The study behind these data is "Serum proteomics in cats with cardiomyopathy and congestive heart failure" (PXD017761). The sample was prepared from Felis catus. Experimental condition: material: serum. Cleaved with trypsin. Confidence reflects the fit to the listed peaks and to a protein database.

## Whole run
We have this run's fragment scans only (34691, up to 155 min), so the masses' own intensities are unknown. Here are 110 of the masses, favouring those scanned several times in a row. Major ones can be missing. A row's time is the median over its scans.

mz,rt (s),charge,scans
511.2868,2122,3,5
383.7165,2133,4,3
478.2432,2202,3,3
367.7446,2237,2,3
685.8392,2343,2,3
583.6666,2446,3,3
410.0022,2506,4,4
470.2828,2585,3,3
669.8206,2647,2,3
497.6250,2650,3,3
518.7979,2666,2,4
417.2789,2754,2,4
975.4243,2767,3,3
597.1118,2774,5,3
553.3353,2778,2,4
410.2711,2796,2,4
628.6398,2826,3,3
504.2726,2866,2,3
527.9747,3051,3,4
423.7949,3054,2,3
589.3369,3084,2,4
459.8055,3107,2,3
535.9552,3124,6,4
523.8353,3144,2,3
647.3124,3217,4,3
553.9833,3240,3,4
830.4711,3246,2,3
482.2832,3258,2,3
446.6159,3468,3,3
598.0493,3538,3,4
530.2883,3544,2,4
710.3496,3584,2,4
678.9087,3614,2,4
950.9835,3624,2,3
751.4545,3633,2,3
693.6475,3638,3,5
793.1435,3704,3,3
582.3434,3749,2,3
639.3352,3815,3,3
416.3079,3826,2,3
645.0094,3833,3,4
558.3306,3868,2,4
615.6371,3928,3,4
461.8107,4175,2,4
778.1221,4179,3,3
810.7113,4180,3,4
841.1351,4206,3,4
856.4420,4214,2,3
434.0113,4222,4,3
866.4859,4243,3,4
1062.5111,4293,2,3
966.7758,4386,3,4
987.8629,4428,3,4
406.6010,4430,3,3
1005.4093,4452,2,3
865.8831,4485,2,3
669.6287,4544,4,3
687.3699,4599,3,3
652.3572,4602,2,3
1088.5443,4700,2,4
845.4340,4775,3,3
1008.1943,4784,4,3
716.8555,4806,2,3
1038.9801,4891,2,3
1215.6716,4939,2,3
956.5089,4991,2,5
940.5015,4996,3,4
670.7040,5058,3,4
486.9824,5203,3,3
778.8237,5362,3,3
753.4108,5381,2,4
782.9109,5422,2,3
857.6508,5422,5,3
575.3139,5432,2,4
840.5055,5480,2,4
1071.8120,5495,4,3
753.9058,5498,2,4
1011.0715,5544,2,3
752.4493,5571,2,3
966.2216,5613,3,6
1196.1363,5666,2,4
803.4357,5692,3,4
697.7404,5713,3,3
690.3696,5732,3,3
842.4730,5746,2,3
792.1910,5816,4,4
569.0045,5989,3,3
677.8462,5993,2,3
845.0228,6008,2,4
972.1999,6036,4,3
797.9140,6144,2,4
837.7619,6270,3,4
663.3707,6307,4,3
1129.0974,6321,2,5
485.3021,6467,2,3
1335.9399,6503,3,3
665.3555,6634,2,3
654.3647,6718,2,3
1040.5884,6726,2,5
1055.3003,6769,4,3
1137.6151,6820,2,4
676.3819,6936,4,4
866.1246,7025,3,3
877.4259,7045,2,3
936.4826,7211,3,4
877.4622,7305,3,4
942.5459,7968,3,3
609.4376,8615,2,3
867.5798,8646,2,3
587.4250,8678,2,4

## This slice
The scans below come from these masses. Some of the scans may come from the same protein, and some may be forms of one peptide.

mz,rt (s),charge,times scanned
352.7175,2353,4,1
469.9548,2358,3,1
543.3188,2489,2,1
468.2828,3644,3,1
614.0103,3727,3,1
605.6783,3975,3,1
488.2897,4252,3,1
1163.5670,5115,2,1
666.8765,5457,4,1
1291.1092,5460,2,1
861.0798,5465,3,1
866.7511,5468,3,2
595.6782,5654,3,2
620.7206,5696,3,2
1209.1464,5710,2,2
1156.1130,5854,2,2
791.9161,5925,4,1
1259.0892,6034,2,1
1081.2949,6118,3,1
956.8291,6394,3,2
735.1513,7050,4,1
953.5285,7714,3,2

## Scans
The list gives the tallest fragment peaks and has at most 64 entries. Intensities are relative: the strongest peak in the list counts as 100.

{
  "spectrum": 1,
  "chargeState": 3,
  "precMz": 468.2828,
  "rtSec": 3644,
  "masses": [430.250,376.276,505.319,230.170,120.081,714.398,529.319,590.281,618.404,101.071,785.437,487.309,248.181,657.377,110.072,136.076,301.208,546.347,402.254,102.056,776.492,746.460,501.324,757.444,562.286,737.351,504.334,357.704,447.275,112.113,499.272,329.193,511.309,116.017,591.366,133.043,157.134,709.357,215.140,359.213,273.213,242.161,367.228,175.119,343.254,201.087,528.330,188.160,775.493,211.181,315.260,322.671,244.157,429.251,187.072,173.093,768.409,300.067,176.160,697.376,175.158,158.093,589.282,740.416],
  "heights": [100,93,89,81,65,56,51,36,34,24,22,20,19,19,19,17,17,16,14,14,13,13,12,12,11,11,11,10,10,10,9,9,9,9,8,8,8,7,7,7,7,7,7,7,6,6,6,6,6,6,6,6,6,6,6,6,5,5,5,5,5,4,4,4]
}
Call: (tmt)-AEVQGALEK(tmt), probability 99%
From: C4a anaphylatoxin (A0ABI7YU38)
What each peak is: 101.071 -> Imm-Q; 102.056 -> Imm-E; 230.170 -> tag ion; 244.157 -> y2-H2O^2; 273.213 -> a1; 301.208 -> b1; 376.276 -> y1; 402.254 -> a2; 429.251 -> y6-NH3^2; 430.250 -> b2; 487.309 -> y2-H2O; 501.324 -> a3; 505.319 -> y2; 511.309 -> b3-H2O; 529.319 -> b3; 618.404 -> y3; 657.377 -> b4; 697.376 -> b5-NH3; 714.398 -> b5; 746.460 -> y5; 757.444 -> a6; 768.409 -> b6-NH3; 785.437 -> b6

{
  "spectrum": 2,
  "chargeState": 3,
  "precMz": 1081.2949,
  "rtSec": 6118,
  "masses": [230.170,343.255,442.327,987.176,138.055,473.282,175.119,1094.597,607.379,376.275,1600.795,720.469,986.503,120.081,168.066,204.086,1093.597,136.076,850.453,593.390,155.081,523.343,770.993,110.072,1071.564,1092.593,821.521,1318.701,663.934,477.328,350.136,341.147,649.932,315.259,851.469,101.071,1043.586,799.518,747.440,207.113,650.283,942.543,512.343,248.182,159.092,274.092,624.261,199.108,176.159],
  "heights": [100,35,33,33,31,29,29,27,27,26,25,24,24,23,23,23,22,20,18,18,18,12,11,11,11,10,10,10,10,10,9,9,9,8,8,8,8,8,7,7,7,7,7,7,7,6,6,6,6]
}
Call: (tmt)-IVPGK(tmt)PYILTTPGFLDEIQLDVQAR, probability 99%
From: C4a anaphylatoxin (A0ABI7YU38)
What each peak is: 101.071 -> Imm-Q; 120.081 -> Imm-F; 136.076 -> Imm-Y; 175.119 -> y1; 230.170 -> tag ion; 315.259 -> a1; 343.255 -> b1; 442.327 -> b2; 473.282 -> y4; 477.328 -> b5^2; 512.343 -> int. PGK(tmt); 607.379 -> b7^2; 663.934 -> b8^2; 720.469 -> b9^2; 770.993 -> b10^2; 821.521 -> b11^2; 942.543 -> y8; 1071.564 -> y9

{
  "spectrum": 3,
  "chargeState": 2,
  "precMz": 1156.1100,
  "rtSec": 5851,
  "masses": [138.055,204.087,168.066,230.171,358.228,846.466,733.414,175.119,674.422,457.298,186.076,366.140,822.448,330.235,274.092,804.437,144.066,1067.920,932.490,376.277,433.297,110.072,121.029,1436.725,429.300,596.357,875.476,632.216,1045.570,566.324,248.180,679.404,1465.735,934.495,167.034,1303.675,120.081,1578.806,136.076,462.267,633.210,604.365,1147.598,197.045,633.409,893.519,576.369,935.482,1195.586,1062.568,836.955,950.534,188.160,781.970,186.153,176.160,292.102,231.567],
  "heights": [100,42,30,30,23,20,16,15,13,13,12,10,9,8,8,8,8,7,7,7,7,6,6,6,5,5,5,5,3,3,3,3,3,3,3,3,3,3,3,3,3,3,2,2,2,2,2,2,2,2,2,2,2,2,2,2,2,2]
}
Call: (tmt)-QVFEAAGLAFSDGDVLTSVR, probability 99%
From: C4a anaphylatoxin (A0ABI7YU38)
What each peak is: 120.081 -> Imm-F; 175.119 -> y1; 230.171 -> tag ion; 330.235 -> a1; 358.228 -> b1; 429.300 -> a2; 457.298 -> b2; 462.267 -> y4; 576.369 -> a3; 604.365 -> b3; 674.422 -> y6; 733.414 -> b4; 804.437 -> b5; 846.466 -> y8; 875.476 -> b6; 932.490 -> b7; 1045.570 -> b8; 1147.598 -> p-NH3^2; 1195.586 -> y11; 1436.725 -> y14; 1465.735 -> b12; 1578.806 -> y16

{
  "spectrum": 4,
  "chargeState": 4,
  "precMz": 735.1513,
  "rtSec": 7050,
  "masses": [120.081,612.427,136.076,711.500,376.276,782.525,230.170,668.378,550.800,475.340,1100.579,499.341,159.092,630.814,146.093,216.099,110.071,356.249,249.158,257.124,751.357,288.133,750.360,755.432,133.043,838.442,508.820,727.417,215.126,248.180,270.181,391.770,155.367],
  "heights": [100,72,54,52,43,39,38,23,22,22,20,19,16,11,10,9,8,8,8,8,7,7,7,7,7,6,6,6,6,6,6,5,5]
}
Call: none found

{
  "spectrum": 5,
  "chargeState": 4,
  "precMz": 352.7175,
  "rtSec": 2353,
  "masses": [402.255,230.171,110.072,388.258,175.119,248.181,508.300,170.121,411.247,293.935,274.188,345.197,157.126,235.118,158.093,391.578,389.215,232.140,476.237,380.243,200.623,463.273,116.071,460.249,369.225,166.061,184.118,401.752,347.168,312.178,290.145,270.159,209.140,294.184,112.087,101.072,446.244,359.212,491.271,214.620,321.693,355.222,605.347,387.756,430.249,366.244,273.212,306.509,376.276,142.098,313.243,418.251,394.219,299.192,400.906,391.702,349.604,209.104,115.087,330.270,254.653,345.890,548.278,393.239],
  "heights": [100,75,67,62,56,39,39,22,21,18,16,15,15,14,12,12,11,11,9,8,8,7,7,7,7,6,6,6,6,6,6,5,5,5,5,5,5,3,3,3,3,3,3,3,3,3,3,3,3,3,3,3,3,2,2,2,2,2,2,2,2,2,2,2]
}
Call: (tmt)-DTK(tmt)PPHVR, probability 99%
From: Carboxylic ester hydrolase (CES2, A0ABI7W7D5)
What each peak is: 110.072 -> Imm-H; 112.087 -> Imm-R-NH3; 158.093 -> y1-NH3; 175.119 -> y1; 230.171 -> tag ion; 235.118 -> int. PH; 254.653 -> y4^2; 274.188 -> y2; 345.197 -> b1; 355.222 -> y7^3; 393.239 -> y3-H2O; 394.219 -> y3-NH3; 402.255 -> b3^2; 411.247 -> y3; 418.251 -> a2; 446.244 -> b2; 491.271 -> y4-NH3; 508.300 -> y4; 605.347 -> y5

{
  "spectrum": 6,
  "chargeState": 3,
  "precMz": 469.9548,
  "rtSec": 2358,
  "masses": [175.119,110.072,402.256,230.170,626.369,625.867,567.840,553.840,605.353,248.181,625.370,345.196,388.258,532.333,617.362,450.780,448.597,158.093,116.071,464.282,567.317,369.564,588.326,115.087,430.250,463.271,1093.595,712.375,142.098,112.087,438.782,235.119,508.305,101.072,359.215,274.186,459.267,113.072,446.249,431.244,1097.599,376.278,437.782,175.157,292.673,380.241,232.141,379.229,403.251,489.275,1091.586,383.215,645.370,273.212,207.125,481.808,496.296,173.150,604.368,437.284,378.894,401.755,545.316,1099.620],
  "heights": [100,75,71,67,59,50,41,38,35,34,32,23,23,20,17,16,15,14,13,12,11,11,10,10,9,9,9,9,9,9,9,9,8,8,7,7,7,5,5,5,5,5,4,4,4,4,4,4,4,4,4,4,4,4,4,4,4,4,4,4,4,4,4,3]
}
The same neutral mass as scan 5, at another charge and at about the same time. Shared peaks include scan 5's b1, b2, b3^2, y1, y2, y4 and y5.
Call: (tmt)-DTK(tmt)PPHVR, probability 99%
From: Carboxylic ester hydrolase (CES2, A0ABI7W7D5)
What each peak is: 110.072 -> Imm-H; 112.087 -> Imm-R-NH3; 158.093 -> y1-NH3; 175.119 -> y1; 207.125 -> int. PH-CO; 230.170 -> tag ion; 235.119 -> int. PH; 274.186 -> y2; 345.196 -> b1; 402.256 -> b3^2; 431.244 -> int. PPHV; 446.249 -> b2; 450.780 -> b4^2; 464.282 -> p-NH3^3; 481.808 -> y6^2; 508.305 -> y4; 532.333 -> y7^2; 567.840 -> b6^2; 588.326 -> y5-NH3; 605.353 -> y5; 617.362 -> b7^2

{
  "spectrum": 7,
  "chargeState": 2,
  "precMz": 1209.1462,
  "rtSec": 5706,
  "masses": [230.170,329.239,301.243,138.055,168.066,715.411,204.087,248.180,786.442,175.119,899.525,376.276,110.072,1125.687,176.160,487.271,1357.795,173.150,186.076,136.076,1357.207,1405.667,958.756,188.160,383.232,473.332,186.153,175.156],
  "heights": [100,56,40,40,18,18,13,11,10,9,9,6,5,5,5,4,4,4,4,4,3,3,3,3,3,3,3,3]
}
Call: (tmt)-VPTGC(cam)GEQ(deam)TMILLAPTLAASR picked at isotope +1, probability 75% / (tmt)-VPTGC(cam)GEQTMILLAPTLAASR picked at isotope +2, probability 10%
From: C4a anaphylatoxin (A0ABI7YU38)
What each peak is for the leading candidate: 175.119 -> y1; 230.170 -> tag ion; 301.243 -> a1; 329.239 -> b1; 383.232 -> int. LAPT; 715.411 -> y7; 786.442 -> y8; 899.525 -> y9; 1125.687 -> y11; 1357.795 -> y13

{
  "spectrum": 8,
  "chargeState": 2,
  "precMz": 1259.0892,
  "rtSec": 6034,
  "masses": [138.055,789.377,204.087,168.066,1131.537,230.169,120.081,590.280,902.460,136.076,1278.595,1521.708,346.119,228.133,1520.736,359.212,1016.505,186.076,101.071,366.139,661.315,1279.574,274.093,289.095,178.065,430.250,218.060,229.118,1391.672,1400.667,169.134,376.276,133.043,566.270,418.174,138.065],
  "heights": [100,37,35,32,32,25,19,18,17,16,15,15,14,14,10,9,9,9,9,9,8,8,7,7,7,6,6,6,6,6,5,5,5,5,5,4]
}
Call: (tmt)-EAC(cam)AQLNDFLEVYGSQGC(cam)QV, probability 99%
From: C4a anaphylatoxin (A0ABI7YU38)
What each peak is: 101.071 -> Imm-Q; 120.081 -> Imm-F; 133.043 -> Imm-C(cam); 136.076 -> Imm-Y; 228.133 -> y2-H2O; 229.118 -> y2-NH3; 230.169 -> tag ion; 346.119 -> int. QGC(cam); 359.212 -> b1; 430.250 -> b2; 590.280 -> b3; 661.315 -> b4; 789.377 -> b5; 902.460 -> b6; 1016.505 -> b7; 1131.537 -> b8; 1278.595 -> b9; 1391.672 -> b10; 1520.736 -> b11

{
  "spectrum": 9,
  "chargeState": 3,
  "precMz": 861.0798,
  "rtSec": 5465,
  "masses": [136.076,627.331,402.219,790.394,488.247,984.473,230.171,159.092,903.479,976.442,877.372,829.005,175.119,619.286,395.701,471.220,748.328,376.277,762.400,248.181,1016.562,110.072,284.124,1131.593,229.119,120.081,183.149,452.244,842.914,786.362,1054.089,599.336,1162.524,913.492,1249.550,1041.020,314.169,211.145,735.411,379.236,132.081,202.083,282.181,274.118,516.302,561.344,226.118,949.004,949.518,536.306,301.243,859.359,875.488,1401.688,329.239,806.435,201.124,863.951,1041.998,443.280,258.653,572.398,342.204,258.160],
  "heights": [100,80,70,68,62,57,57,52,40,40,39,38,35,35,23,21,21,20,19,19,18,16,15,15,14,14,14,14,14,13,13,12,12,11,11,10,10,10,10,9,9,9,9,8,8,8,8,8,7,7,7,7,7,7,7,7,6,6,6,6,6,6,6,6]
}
Call: (tmt)-GDPQYLLDSNSWVEEMPSER, probability 99%
From: C4a anaphylatoxin (A0ABI7YU38)
What each peak is: 136.076 -> Imm-Y; 159.092 -> Imm-W; 175.119 -> y1; 201.124 -> int. LD-CO; 202.083 -> int. SN; 226.118 -> int. PQ; 229.119 -> int. LD; 230.171 -> tag ion; 274.118 -> int. SW; 342.204 -> int. LLD; 402.219 -> b2; 471.220 -> y4-NH3; 488.247 -> y4; 599.336 -> a4; 619.286 -> y5; 627.331 -> b4; 748.328 -> y6; 762.400 -> a5; 790.394 -> b5; 859.359 -> y7-H2O; 875.488 -> a6; 877.372 -> y7; 903.479 -> b6; 976.442 -> y8; 1016.562 -> b7; 1131.593 -> b8; 1162.524 -> y9; 1249.550 -> y10; 1401.688 -> b11-H2O

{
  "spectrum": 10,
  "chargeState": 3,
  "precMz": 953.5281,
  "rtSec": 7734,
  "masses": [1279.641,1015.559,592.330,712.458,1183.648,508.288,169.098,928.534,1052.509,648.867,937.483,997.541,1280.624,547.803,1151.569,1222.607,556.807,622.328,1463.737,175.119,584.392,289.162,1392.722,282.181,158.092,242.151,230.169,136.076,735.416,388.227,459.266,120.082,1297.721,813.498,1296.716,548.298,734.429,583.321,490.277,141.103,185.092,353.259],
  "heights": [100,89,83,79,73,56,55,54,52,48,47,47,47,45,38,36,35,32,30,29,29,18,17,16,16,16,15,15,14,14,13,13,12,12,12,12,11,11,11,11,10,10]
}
Call: (tmt)-LQLQTDSPALVALGAVDMALYAVGGR, probability 99%
From: C4a anaphylatoxin (A0ABI7YU38)
What each peak is: 136.076 -> Imm-Y; 141.103 -> int. PA-CO; 158.092 -> y1-NH3; 169.098 -> int. PA; 175.119 -> y1; 185.092 -> int. SP; 230.169 -> tag ion; 242.151 -> int. QL; 282.181 -> int. PAL; 289.162 -> y3; 388.227 -> y4; 459.266 -> y5; 584.392 -> b3; 622.328 -> y6; 712.458 -> b4; 735.416 -> y7; 813.498 -> b5; 928.534 -> b6; 937.483 -> y9; 997.541 -> b7-H2O; 1015.559 -> b7; 1052.509 -> y10; 1151.569 -> y11; 1183.648 -> b9; 1222.607 -> y12; 1279.641 -> y13; 1296.716 -> b10; 1297.721 -> b10 isotope; 1392.722 -> y14

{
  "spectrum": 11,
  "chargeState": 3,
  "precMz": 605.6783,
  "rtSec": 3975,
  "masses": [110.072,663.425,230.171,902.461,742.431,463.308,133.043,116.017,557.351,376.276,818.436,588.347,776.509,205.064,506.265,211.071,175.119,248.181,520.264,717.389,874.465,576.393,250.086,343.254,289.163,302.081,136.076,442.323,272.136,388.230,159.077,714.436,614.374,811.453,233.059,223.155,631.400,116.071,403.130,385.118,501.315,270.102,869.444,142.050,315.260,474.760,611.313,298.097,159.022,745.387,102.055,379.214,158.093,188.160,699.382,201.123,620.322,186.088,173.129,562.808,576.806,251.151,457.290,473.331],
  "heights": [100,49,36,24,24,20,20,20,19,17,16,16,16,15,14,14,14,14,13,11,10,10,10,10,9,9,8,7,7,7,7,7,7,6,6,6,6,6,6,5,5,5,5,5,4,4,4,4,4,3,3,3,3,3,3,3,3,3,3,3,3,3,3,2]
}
Call: (tmt)-LVDGQC(cam)HISLSK(tmt), probability 99%
From: C4a anaphylatoxin (A0ABI7YU38)
What each peak is: 110.072 -> Imm-H; 133.043 -> Imm-C(cam); 158.093 -> int. GQ-CO; 173.129 -> int. IS-CO; 186.088 -> int. GQ; 201.123 -> int. IS; 223.155 -> y2-H2O^2; 230.171 -> tag ion; 251.151 -> int. HI; 270.102 -> int. C(cam)H-CO; 298.097 -> int. C(cam)H; 315.260 -> a1; 343.254 -> b1; 376.276 -> y1; 442.323 -> b2; 457.290 -> y6^2; 463.308 -> y2; 520.264 -> b7^2; 557.351 -> b3; 576.393 -> y3; 576.806 -> b8^2; 611.313 -> b9-H2O^2; 614.374 -> b4; 620.322 -> b9^2; 663.425 -> y4; 714.436 -> a5; 742.431 -> b5; 776.509 -> y5; 874.465 -> a6; 902.461 -> b6

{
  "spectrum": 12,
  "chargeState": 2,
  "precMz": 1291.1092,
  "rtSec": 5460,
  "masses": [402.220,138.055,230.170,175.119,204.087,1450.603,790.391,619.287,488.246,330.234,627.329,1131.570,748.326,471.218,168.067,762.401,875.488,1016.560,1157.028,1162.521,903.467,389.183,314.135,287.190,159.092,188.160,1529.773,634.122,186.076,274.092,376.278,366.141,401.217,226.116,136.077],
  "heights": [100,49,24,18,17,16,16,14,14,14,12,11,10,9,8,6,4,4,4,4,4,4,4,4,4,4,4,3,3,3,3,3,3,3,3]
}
The same neutral mass as scan 9, in a different charge state and at about the same time. Shared peaks include scan 9's b6, b7, b8, y1, y4, y5, y6 and y9.
Call: (tmt)-GDPQYLLDSNSWVEEMPSER, probability 99%
From: C4a anaphylatoxin (A0ABI7YU38)
What each peak is: 136.077 -> Imm-Y; 159.092 -> Imm-W; 175.119 -> y1; 226.116 -> int. PQ; 230.170 -> tag ion; 287.190 -> b1; 314.135 -> int. PSE; 389.183 -> int. PQY; 402.220 -> b2; 471.218 -> y4-NH3; 488.246 -> y4; 619.287 -> y5; 627.329 -> b4; 748.326 -> y6; 762.401 -> a5; 790.391 -> b5; 903.467 -> b6; 1016.560 -> b7; 1131.570 -> b8; 1162.521 -> y9; 1450.603 -> y12

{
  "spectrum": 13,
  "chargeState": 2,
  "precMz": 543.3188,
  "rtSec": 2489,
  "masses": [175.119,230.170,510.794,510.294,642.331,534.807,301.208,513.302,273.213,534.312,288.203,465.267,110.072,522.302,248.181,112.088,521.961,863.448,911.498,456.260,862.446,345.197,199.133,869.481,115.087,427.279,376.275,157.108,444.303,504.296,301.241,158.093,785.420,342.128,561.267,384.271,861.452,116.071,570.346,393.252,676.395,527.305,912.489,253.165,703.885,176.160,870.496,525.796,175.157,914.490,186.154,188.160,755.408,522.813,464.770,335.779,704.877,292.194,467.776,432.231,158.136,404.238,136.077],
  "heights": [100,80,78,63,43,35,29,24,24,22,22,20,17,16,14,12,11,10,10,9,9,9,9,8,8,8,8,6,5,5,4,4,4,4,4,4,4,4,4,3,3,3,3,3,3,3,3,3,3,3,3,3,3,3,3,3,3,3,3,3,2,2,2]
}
Call: (tmt)-APEDLRR, probability 85%
From: C4a anaphylatoxin (A0ABI7YU38)
What each peak is: 112.088 -> Imm-R-NH3; 157.108 -> y1-H2O; 158.093 -> y1-NH3; 175.119 -> y1; 230.170 -> tag ion; 273.213 -> a1; 301.208 -> b1; 342.128 -> int. PED; 427.279 -> y3-NH3; 444.303 -> y3; 456.260 -> b6^2; 527.305 -> b3; 534.312 -> p-H2O^2; 534.807 -> p-NH3^2; 642.331 -> b4; 755.408 -> b5; 785.420 -> y6; 911.498 -> b6

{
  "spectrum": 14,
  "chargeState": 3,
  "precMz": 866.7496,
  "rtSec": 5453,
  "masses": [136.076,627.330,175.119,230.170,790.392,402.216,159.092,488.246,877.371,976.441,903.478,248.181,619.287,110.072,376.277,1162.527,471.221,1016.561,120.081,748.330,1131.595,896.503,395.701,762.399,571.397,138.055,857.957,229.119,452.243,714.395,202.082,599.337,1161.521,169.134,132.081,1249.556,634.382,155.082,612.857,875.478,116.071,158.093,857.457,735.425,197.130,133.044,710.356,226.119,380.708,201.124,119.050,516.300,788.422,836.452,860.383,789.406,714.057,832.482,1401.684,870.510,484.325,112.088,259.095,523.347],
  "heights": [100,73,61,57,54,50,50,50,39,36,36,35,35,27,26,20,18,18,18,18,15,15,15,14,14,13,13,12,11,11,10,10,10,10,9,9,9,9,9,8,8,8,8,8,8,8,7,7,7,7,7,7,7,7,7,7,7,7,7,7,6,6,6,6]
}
Call: (tmt)-GDPQYLLDSNSW(ox)VEEMPSER picked at isotope +1, probability 90%
From: C4a anaphylatoxin (A0ABI7YU38)
What each peak is: 112.088 -> Imm-R-NH3; 136.076 -> Imm-Y; 158.093 -> y1-NH3; 159.092 -> Imm-W; 175.119 -> y1; 201.124 -> int. LD-CO; 202.082 -> int. SN; 226.119 -> int. PQ; 229.119 -> int. LD; 230.170 -> tag ion; 259.095 -> int. EE; 402.216 -> b2; 471.221 -> y4-NH3; 488.246 -> y4; 599.337 -> a4; 619.287 -> y5; 627.330 -> b4; 748.330 -> y6; 762.399 -> a5; 790.392 -> b5; 875.478 -> a6; 877.371 -> y7; 903.478 -> b6; 976.441 -> y8; 1016.561 -> b7; 1131.595 -> b8; 1401.684 -> b11-H2O

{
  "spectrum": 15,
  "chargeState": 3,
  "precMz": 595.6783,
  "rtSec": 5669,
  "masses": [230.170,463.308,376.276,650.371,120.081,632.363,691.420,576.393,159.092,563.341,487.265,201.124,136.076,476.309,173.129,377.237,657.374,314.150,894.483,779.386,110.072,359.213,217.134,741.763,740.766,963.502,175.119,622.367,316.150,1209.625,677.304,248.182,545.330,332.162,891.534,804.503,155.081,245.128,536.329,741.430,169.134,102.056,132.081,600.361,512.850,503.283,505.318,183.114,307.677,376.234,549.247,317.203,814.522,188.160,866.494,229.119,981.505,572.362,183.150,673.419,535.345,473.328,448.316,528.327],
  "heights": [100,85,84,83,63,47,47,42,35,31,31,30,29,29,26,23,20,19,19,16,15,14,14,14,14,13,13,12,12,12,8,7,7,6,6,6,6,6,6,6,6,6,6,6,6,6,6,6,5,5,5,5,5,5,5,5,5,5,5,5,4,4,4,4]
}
Call: (tmt)-FVSSPFSLDLSK(tmt), probability 99%
From: C4a anaphylatoxin (A0ABI7YU38)
What each peak is: 120.081 -> Imm-F; 173.129 -> int. SL-CO; 183.114 -> int. SL-H2O; 201.124 -> int. SL; 217.134 -> int. PF-CO; 229.119 -> int. LD; 230.170 -> tag ion; 245.128 -> int. PF; 314.150 -> int. SPF-H2O; 316.150 -> int. SLD; 332.162 -> int. SPF; 376.276 -> y1; 377.237 -> b1; 448.316 -> a2; 463.308 -> y2; 476.309 -> b2; 535.345 -> a3; 545.330 -> b3-H2O; 563.341 -> b3; 576.393 -> y3; 632.363 -> b4-H2O; 650.371 -> b4; 691.420 -> y4; 804.503 -> y5; 866.494 -> a6; 891.534 -> y6; 894.483 -> b6; 963.502 -> b7-H2O; 1209.625 -> b9

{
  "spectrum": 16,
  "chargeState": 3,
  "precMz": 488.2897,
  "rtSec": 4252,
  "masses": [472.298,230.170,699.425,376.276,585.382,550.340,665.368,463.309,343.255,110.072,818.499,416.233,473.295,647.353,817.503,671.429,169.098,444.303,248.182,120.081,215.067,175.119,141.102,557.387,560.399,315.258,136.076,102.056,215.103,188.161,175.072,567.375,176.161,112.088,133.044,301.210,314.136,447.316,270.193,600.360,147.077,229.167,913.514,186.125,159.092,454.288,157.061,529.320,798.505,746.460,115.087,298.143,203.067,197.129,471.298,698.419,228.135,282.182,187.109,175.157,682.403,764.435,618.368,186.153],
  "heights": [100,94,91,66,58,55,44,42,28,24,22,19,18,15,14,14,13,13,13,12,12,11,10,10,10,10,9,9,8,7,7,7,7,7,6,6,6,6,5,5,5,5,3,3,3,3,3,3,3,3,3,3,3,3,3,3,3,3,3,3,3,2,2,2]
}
Call: (tmt)-LELNVDSSK(tmt), probability 99%
From: C4a anaphylatoxin (A0ABI7YU38)
What each peak is: 102.056 -> Imm-E; 147.077 -> int. SS-CO; 157.061 -> int. SS-H2O; 175.072 -> int. SS; 187.109 -> int. VD-CO; 203.067 -> int. DS; 215.103 -> int. VD; 228.135 -> int. LN; 230.170 -> tag ion; 315.258 -> a1; 343.255 -> b1; 376.276 -> y1; 444.303 -> a2; 454.288 -> b2-H2O; 463.309 -> y2; 472.298 -> b2; 550.340 -> y3; 557.387 -> a3; 567.375 -> b3-H2O; 585.382 -> b3; 647.353 -> y4-H2O; 665.368 -> y4; 671.429 -> a4; 682.403 -> b4-NH3; 699.425 -> b4; 764.435 -> y5; 913.514 -> b6

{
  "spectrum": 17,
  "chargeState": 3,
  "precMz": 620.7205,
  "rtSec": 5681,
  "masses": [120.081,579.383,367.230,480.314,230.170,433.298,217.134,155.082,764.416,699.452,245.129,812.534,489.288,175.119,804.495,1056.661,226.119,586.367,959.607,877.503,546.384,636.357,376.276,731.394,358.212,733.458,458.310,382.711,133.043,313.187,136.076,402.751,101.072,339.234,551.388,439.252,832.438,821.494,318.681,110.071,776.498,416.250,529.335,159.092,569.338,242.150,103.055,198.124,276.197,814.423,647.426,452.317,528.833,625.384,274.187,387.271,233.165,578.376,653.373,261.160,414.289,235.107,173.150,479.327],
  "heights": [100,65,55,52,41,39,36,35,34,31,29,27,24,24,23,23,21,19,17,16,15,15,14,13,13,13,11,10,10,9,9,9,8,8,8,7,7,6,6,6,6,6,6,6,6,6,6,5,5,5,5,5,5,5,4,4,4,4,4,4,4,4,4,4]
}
Call: (tmt)-HLVPGAPFLLQALVR, probability 99%
From: C4a anaphylatoxin (A0ABI7YU38)
What each peak is: 101.072 -> Imm-Q; 110.071 -> Imm-H; 120.081 -> Imm-F; 155.082 -> int. PG; 175.119 -> y1; 217.134 -> int. PF-CO; 226.119 -> int. PGA; 230.170 -> tag ion; 233.165 -> int. FL-CO; 242.150 -> int. LQ; 245.129 -> int. PF; 261.160 -> int. FL; 274.187 -> y2; 313.187 -> int. LQA; 339.234 -> a1; 358.212 -> int. PFL; 367.230 -> b1; 387.271 -> y3; 402.751 -> b6^2; 452.317 -> a2; 458.310 -> y4; 480.314 -> b2; 528.833 -> y9^2; 529.335 -> y9^2 isotope; 551.388 -> a3; 569.338 -> y5-NH3; 579.383 -> b3; 586.367 -> y5; 699.452 -> y6; 733.458 -> b5; 776.498 -> a6; 804.495 -> b6; 812.534 -> y7; 959.607 -> y8; 1056.661 -> y9

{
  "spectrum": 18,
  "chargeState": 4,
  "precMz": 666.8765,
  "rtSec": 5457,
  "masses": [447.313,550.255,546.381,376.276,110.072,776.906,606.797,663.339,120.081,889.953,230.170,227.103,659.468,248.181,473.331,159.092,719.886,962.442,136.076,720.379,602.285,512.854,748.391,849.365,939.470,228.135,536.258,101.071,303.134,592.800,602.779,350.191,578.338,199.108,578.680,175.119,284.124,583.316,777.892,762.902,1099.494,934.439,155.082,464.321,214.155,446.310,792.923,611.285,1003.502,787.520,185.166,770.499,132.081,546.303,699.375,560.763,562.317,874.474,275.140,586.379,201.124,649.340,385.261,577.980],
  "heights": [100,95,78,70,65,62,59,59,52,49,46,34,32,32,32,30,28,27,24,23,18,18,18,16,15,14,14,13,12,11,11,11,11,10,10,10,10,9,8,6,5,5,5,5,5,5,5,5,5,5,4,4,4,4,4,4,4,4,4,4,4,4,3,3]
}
Call: (tmt)-DAESC(cam)GLHLLLGGPEVQLVAK(tmt), probability 99%
From: C4a anaphylatoxin (A0ABI7YU38)
What each peak is: 101.071 -> Imm-Q; 110.072 -> Imm-H; 155.082 -> int. GP; 199.108 -> int. PE-CO; 227.103 -> int. PE; 228.135 -> int. VQ; 230.170 -> tag ion; 284.124 -> int. GPE; 376.276 -> y1; 447.313 -> y2; 546.381 -> y3; 550.255 -> b8^2; 606.797 -> b9^2; 659.468 -> y4; 663.339 -> b10^2; 719.886 -> b11^2; 748.391 -> b12^2; 770.499 -> y5-NH3; 776.906 -> b13^2; 787.520 -> y5; 849.365 -> b6; 889.953 -> b15^2; 939.470 -> b16^2; 962.442 -> b7; 1003.502 -> b17^2; 1099.494 -> b8

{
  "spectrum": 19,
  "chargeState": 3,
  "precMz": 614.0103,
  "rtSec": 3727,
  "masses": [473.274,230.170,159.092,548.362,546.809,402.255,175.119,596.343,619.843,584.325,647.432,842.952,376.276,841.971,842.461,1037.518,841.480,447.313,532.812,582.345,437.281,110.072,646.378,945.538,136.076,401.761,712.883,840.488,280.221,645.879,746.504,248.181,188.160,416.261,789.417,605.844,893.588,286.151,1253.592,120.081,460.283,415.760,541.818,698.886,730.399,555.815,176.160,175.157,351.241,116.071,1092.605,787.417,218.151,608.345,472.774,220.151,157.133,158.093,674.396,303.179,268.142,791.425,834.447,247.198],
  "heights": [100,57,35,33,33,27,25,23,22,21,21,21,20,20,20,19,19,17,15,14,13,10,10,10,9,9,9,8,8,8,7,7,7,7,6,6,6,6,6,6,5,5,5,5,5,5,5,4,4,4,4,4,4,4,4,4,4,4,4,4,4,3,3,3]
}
Call: (tmt)-K(tmt)TDGSYGAWIQR, probability 99%
From: C4a anaphylatoxin (A0ABI7YU38)
What each peak is: 136.076 -> Imm-Y; 158.093 -> y1-NH3; 159.092 -> Imm-W; 175.119 -> y1; 230.170 -> tag ion; 286.151 -> y2-NH3; 303.179 -> y2; 402.255 -> b3^2; 416.261 -> y3; 546.809 -> b6-H2O^2; 555.815 -> b6^2; 584.325 -> b7^2; 619.843 -> b8^2; 712.883 -> b9^2; 730.399 -> y6; 1037.518 -> y9; 1092.605 -> b6-H2O; 1253.592 -> y11

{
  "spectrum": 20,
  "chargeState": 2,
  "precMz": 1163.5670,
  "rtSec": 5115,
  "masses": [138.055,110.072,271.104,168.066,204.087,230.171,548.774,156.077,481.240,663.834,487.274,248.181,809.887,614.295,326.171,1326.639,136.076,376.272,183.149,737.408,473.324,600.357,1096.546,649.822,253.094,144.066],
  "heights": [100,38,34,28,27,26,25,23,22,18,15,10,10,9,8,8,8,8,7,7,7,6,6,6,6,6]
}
Call: (tmt)-EGAIHTEEMVYELNPLDH, probability 99%
From: C4a anaphylatoxin (A0ABI7YU38)
What each peak is: 110.072 -> Imm-H; 136.076 -> Imm-Y; 156.077 -> y1; 230.171 -> tag ion; 253.094 -> y2-H2O; 271.104 -> y2; 326.171 -> int. PLD; 481.240 -> y4; 487.274 -> b3; 600.357 -> b4; 614.295 -> b9^2; 663.834 -> b10^2; 737.408 -> b5; 809.887 -> b12^2; 1096.546 -> b8; 1326.639 -> b10

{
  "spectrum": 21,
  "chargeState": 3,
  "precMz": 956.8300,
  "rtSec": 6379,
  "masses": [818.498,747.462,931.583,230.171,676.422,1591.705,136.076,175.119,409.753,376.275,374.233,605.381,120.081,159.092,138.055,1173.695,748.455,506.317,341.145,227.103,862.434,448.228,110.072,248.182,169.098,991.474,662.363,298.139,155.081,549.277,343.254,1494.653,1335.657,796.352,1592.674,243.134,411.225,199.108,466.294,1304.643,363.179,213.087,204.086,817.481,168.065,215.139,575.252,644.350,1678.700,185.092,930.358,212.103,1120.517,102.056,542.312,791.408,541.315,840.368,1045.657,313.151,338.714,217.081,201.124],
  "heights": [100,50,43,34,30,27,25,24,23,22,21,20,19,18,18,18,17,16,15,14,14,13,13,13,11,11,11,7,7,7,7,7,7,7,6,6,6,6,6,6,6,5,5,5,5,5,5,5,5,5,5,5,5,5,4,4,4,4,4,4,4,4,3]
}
Call: (tmt)-LYVAAAIIESP(ox)GGEMEEAELTSWR picked at isotope +1, probability 80% / (tmt)-LYVAAAIIESPGGEM(ox)EEAELTSWR picked at isotope +1, probability 5%
From: C4a anaphylatoxin (A0ABI7YU38)
What each peak is for the leading candidate: 102.056 -> Imm-E; 136.076 -> Imm-Y; 159.092 -> Imm-W; 175.119 -> y1; 215.139 -> int. LT; 217.081 -> int. ES; 230.171 -> tag ion; 243.134 -> int. IE; 343.254 -> b1; 448.228 -> y3; 506.317 -> b2; 549.277 -> y4; 605.381 -> b3; 644.350 -> y5-H2O; 662.363 -> y5; 676.422 -> b4; 747.462 -> b5; 791.408 -> y6; 818.498 -> b6; 862.434 -> y7; 931.583 -> b7; 991.474 -> y8; 1120.517 -> y9; 1173.695 -> b9; 1494.653 -> y13

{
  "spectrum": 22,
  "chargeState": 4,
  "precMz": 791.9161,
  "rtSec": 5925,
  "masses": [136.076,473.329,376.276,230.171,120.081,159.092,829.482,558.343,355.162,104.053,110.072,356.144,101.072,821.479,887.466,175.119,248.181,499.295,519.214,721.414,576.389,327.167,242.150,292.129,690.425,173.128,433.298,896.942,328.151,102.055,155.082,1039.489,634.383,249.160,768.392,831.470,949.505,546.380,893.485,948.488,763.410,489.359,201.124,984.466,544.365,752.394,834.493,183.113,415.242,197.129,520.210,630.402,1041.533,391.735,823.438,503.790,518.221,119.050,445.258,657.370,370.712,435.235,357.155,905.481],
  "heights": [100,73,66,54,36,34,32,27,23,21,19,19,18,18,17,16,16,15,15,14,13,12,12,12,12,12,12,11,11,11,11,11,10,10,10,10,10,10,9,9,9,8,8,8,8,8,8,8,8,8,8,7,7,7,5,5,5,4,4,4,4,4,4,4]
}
Call: not identified

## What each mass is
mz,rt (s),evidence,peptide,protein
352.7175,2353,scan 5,(tmt)-DTK(tmt)PPHVR,CES2
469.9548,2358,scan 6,(tmt)-DTK(tmt)PPHVR,CES2
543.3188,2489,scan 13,(tmt)-APEDLRR,C4a anaphylatoxin (A0ABI7YU38)
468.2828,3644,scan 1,(tmt)-AEVQGALEK(tmt),C4a anaphylatoxin (A0ABI7YU38)
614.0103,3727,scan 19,(tmt)-K(tmt)TDGSYGAWIQR,C4a anaphylatoxin (A0ABI7YU38)
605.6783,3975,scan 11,(tmt)-LVDGQC(cam)HISLSK(tmt),C4a anaphylatoxin (A0ABI7YU38)
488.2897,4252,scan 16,(tmt)-LELNVDSSK(tmt),C4a anaphylatoxin (A0ABI7YU38)
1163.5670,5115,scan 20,(tmt)-EGAIHTEEMVYELNPLDH,C4a anaphylatoxin (A0ABI7YU38)
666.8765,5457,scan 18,(tmt)-DAESC(cam)GLHLLLGGPEVQLVAK(tmt),C4a anaphylatoxin (A0ABI7YU38)
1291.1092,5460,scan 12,(tmt)-GDPQYLLDSNSWVEEMPSER,C4a anaphylatoxin (A0ABI7YU38)
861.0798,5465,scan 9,(tmt)-GDPQYLLDSNSWVEEMPSER,C4a anaphylatoxin (A0ABI7YU38)
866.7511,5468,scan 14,(tmt)-GDPQYLLDSNSW(ox)VEEMPSER picked at isotope +1,C4a anaphylatoxin (A0ABI7YU38)
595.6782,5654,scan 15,(tmt)-FVSSPFSLDLSK(tmt),C4a anaphylatoxin (A0ABI7YU38)
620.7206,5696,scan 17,(tmt)-HLVPGAPFLLQALVR,C4a anaphylatoxin (A0ABI7YU38)
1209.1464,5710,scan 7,(tmt)-VPTGC(cam)GEQ(deam)TMILLAPTLAASR picked at isotope +1 (uncertain),C4a anaphylatoxin (A0ABI7YU38)
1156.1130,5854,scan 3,(tmt)-QVFEAAGLAFSDGDVLTSVR,C4a anaphylatoxin (A0ABI7YU38)
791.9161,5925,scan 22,unassigned,-
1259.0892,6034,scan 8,(tmt)-EAC(cam)AQLNDFLEVYGSQGC(cam)QV,C4a anaphylatoxin (A0ABI7YU38)
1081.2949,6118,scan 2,(tmt)-IVPGK(tmt)PYILTTPGFLDEIQLDVQAR,C4a anaphylatoxin (A0ABI7YU38)
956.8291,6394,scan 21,(tmt)-LYVAAAIIESP(ox)GGEMEEAELTSWR picked at isotope +1 (site uncertain),C4a anaphylatoxin (A0ABI7YU38)
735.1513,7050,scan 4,unassigned,-
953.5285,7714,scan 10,(tmt)-LQLQTDSPALVALGAVDMALYAVGGR,C4a anaphylatoxin (A0ABI7YU38)

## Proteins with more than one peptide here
- Scans 1, 2, 3, 7, 8, 9, 10, 11, 12, 13, 14, 15, 16, 17, 18, 19, 20 and 21: 16 peptides of C4a anaphylatoxin (A0ABI7YU38). These scans cover residues 198-218, 350-374, 410-430, 443-478, 482-496, 675-683, 693-718, 749-768, 1040-1057, 1110-1130, 1165-1176, 1309-1315, 1801-1820 and 1829-1848 of its 1848 residues.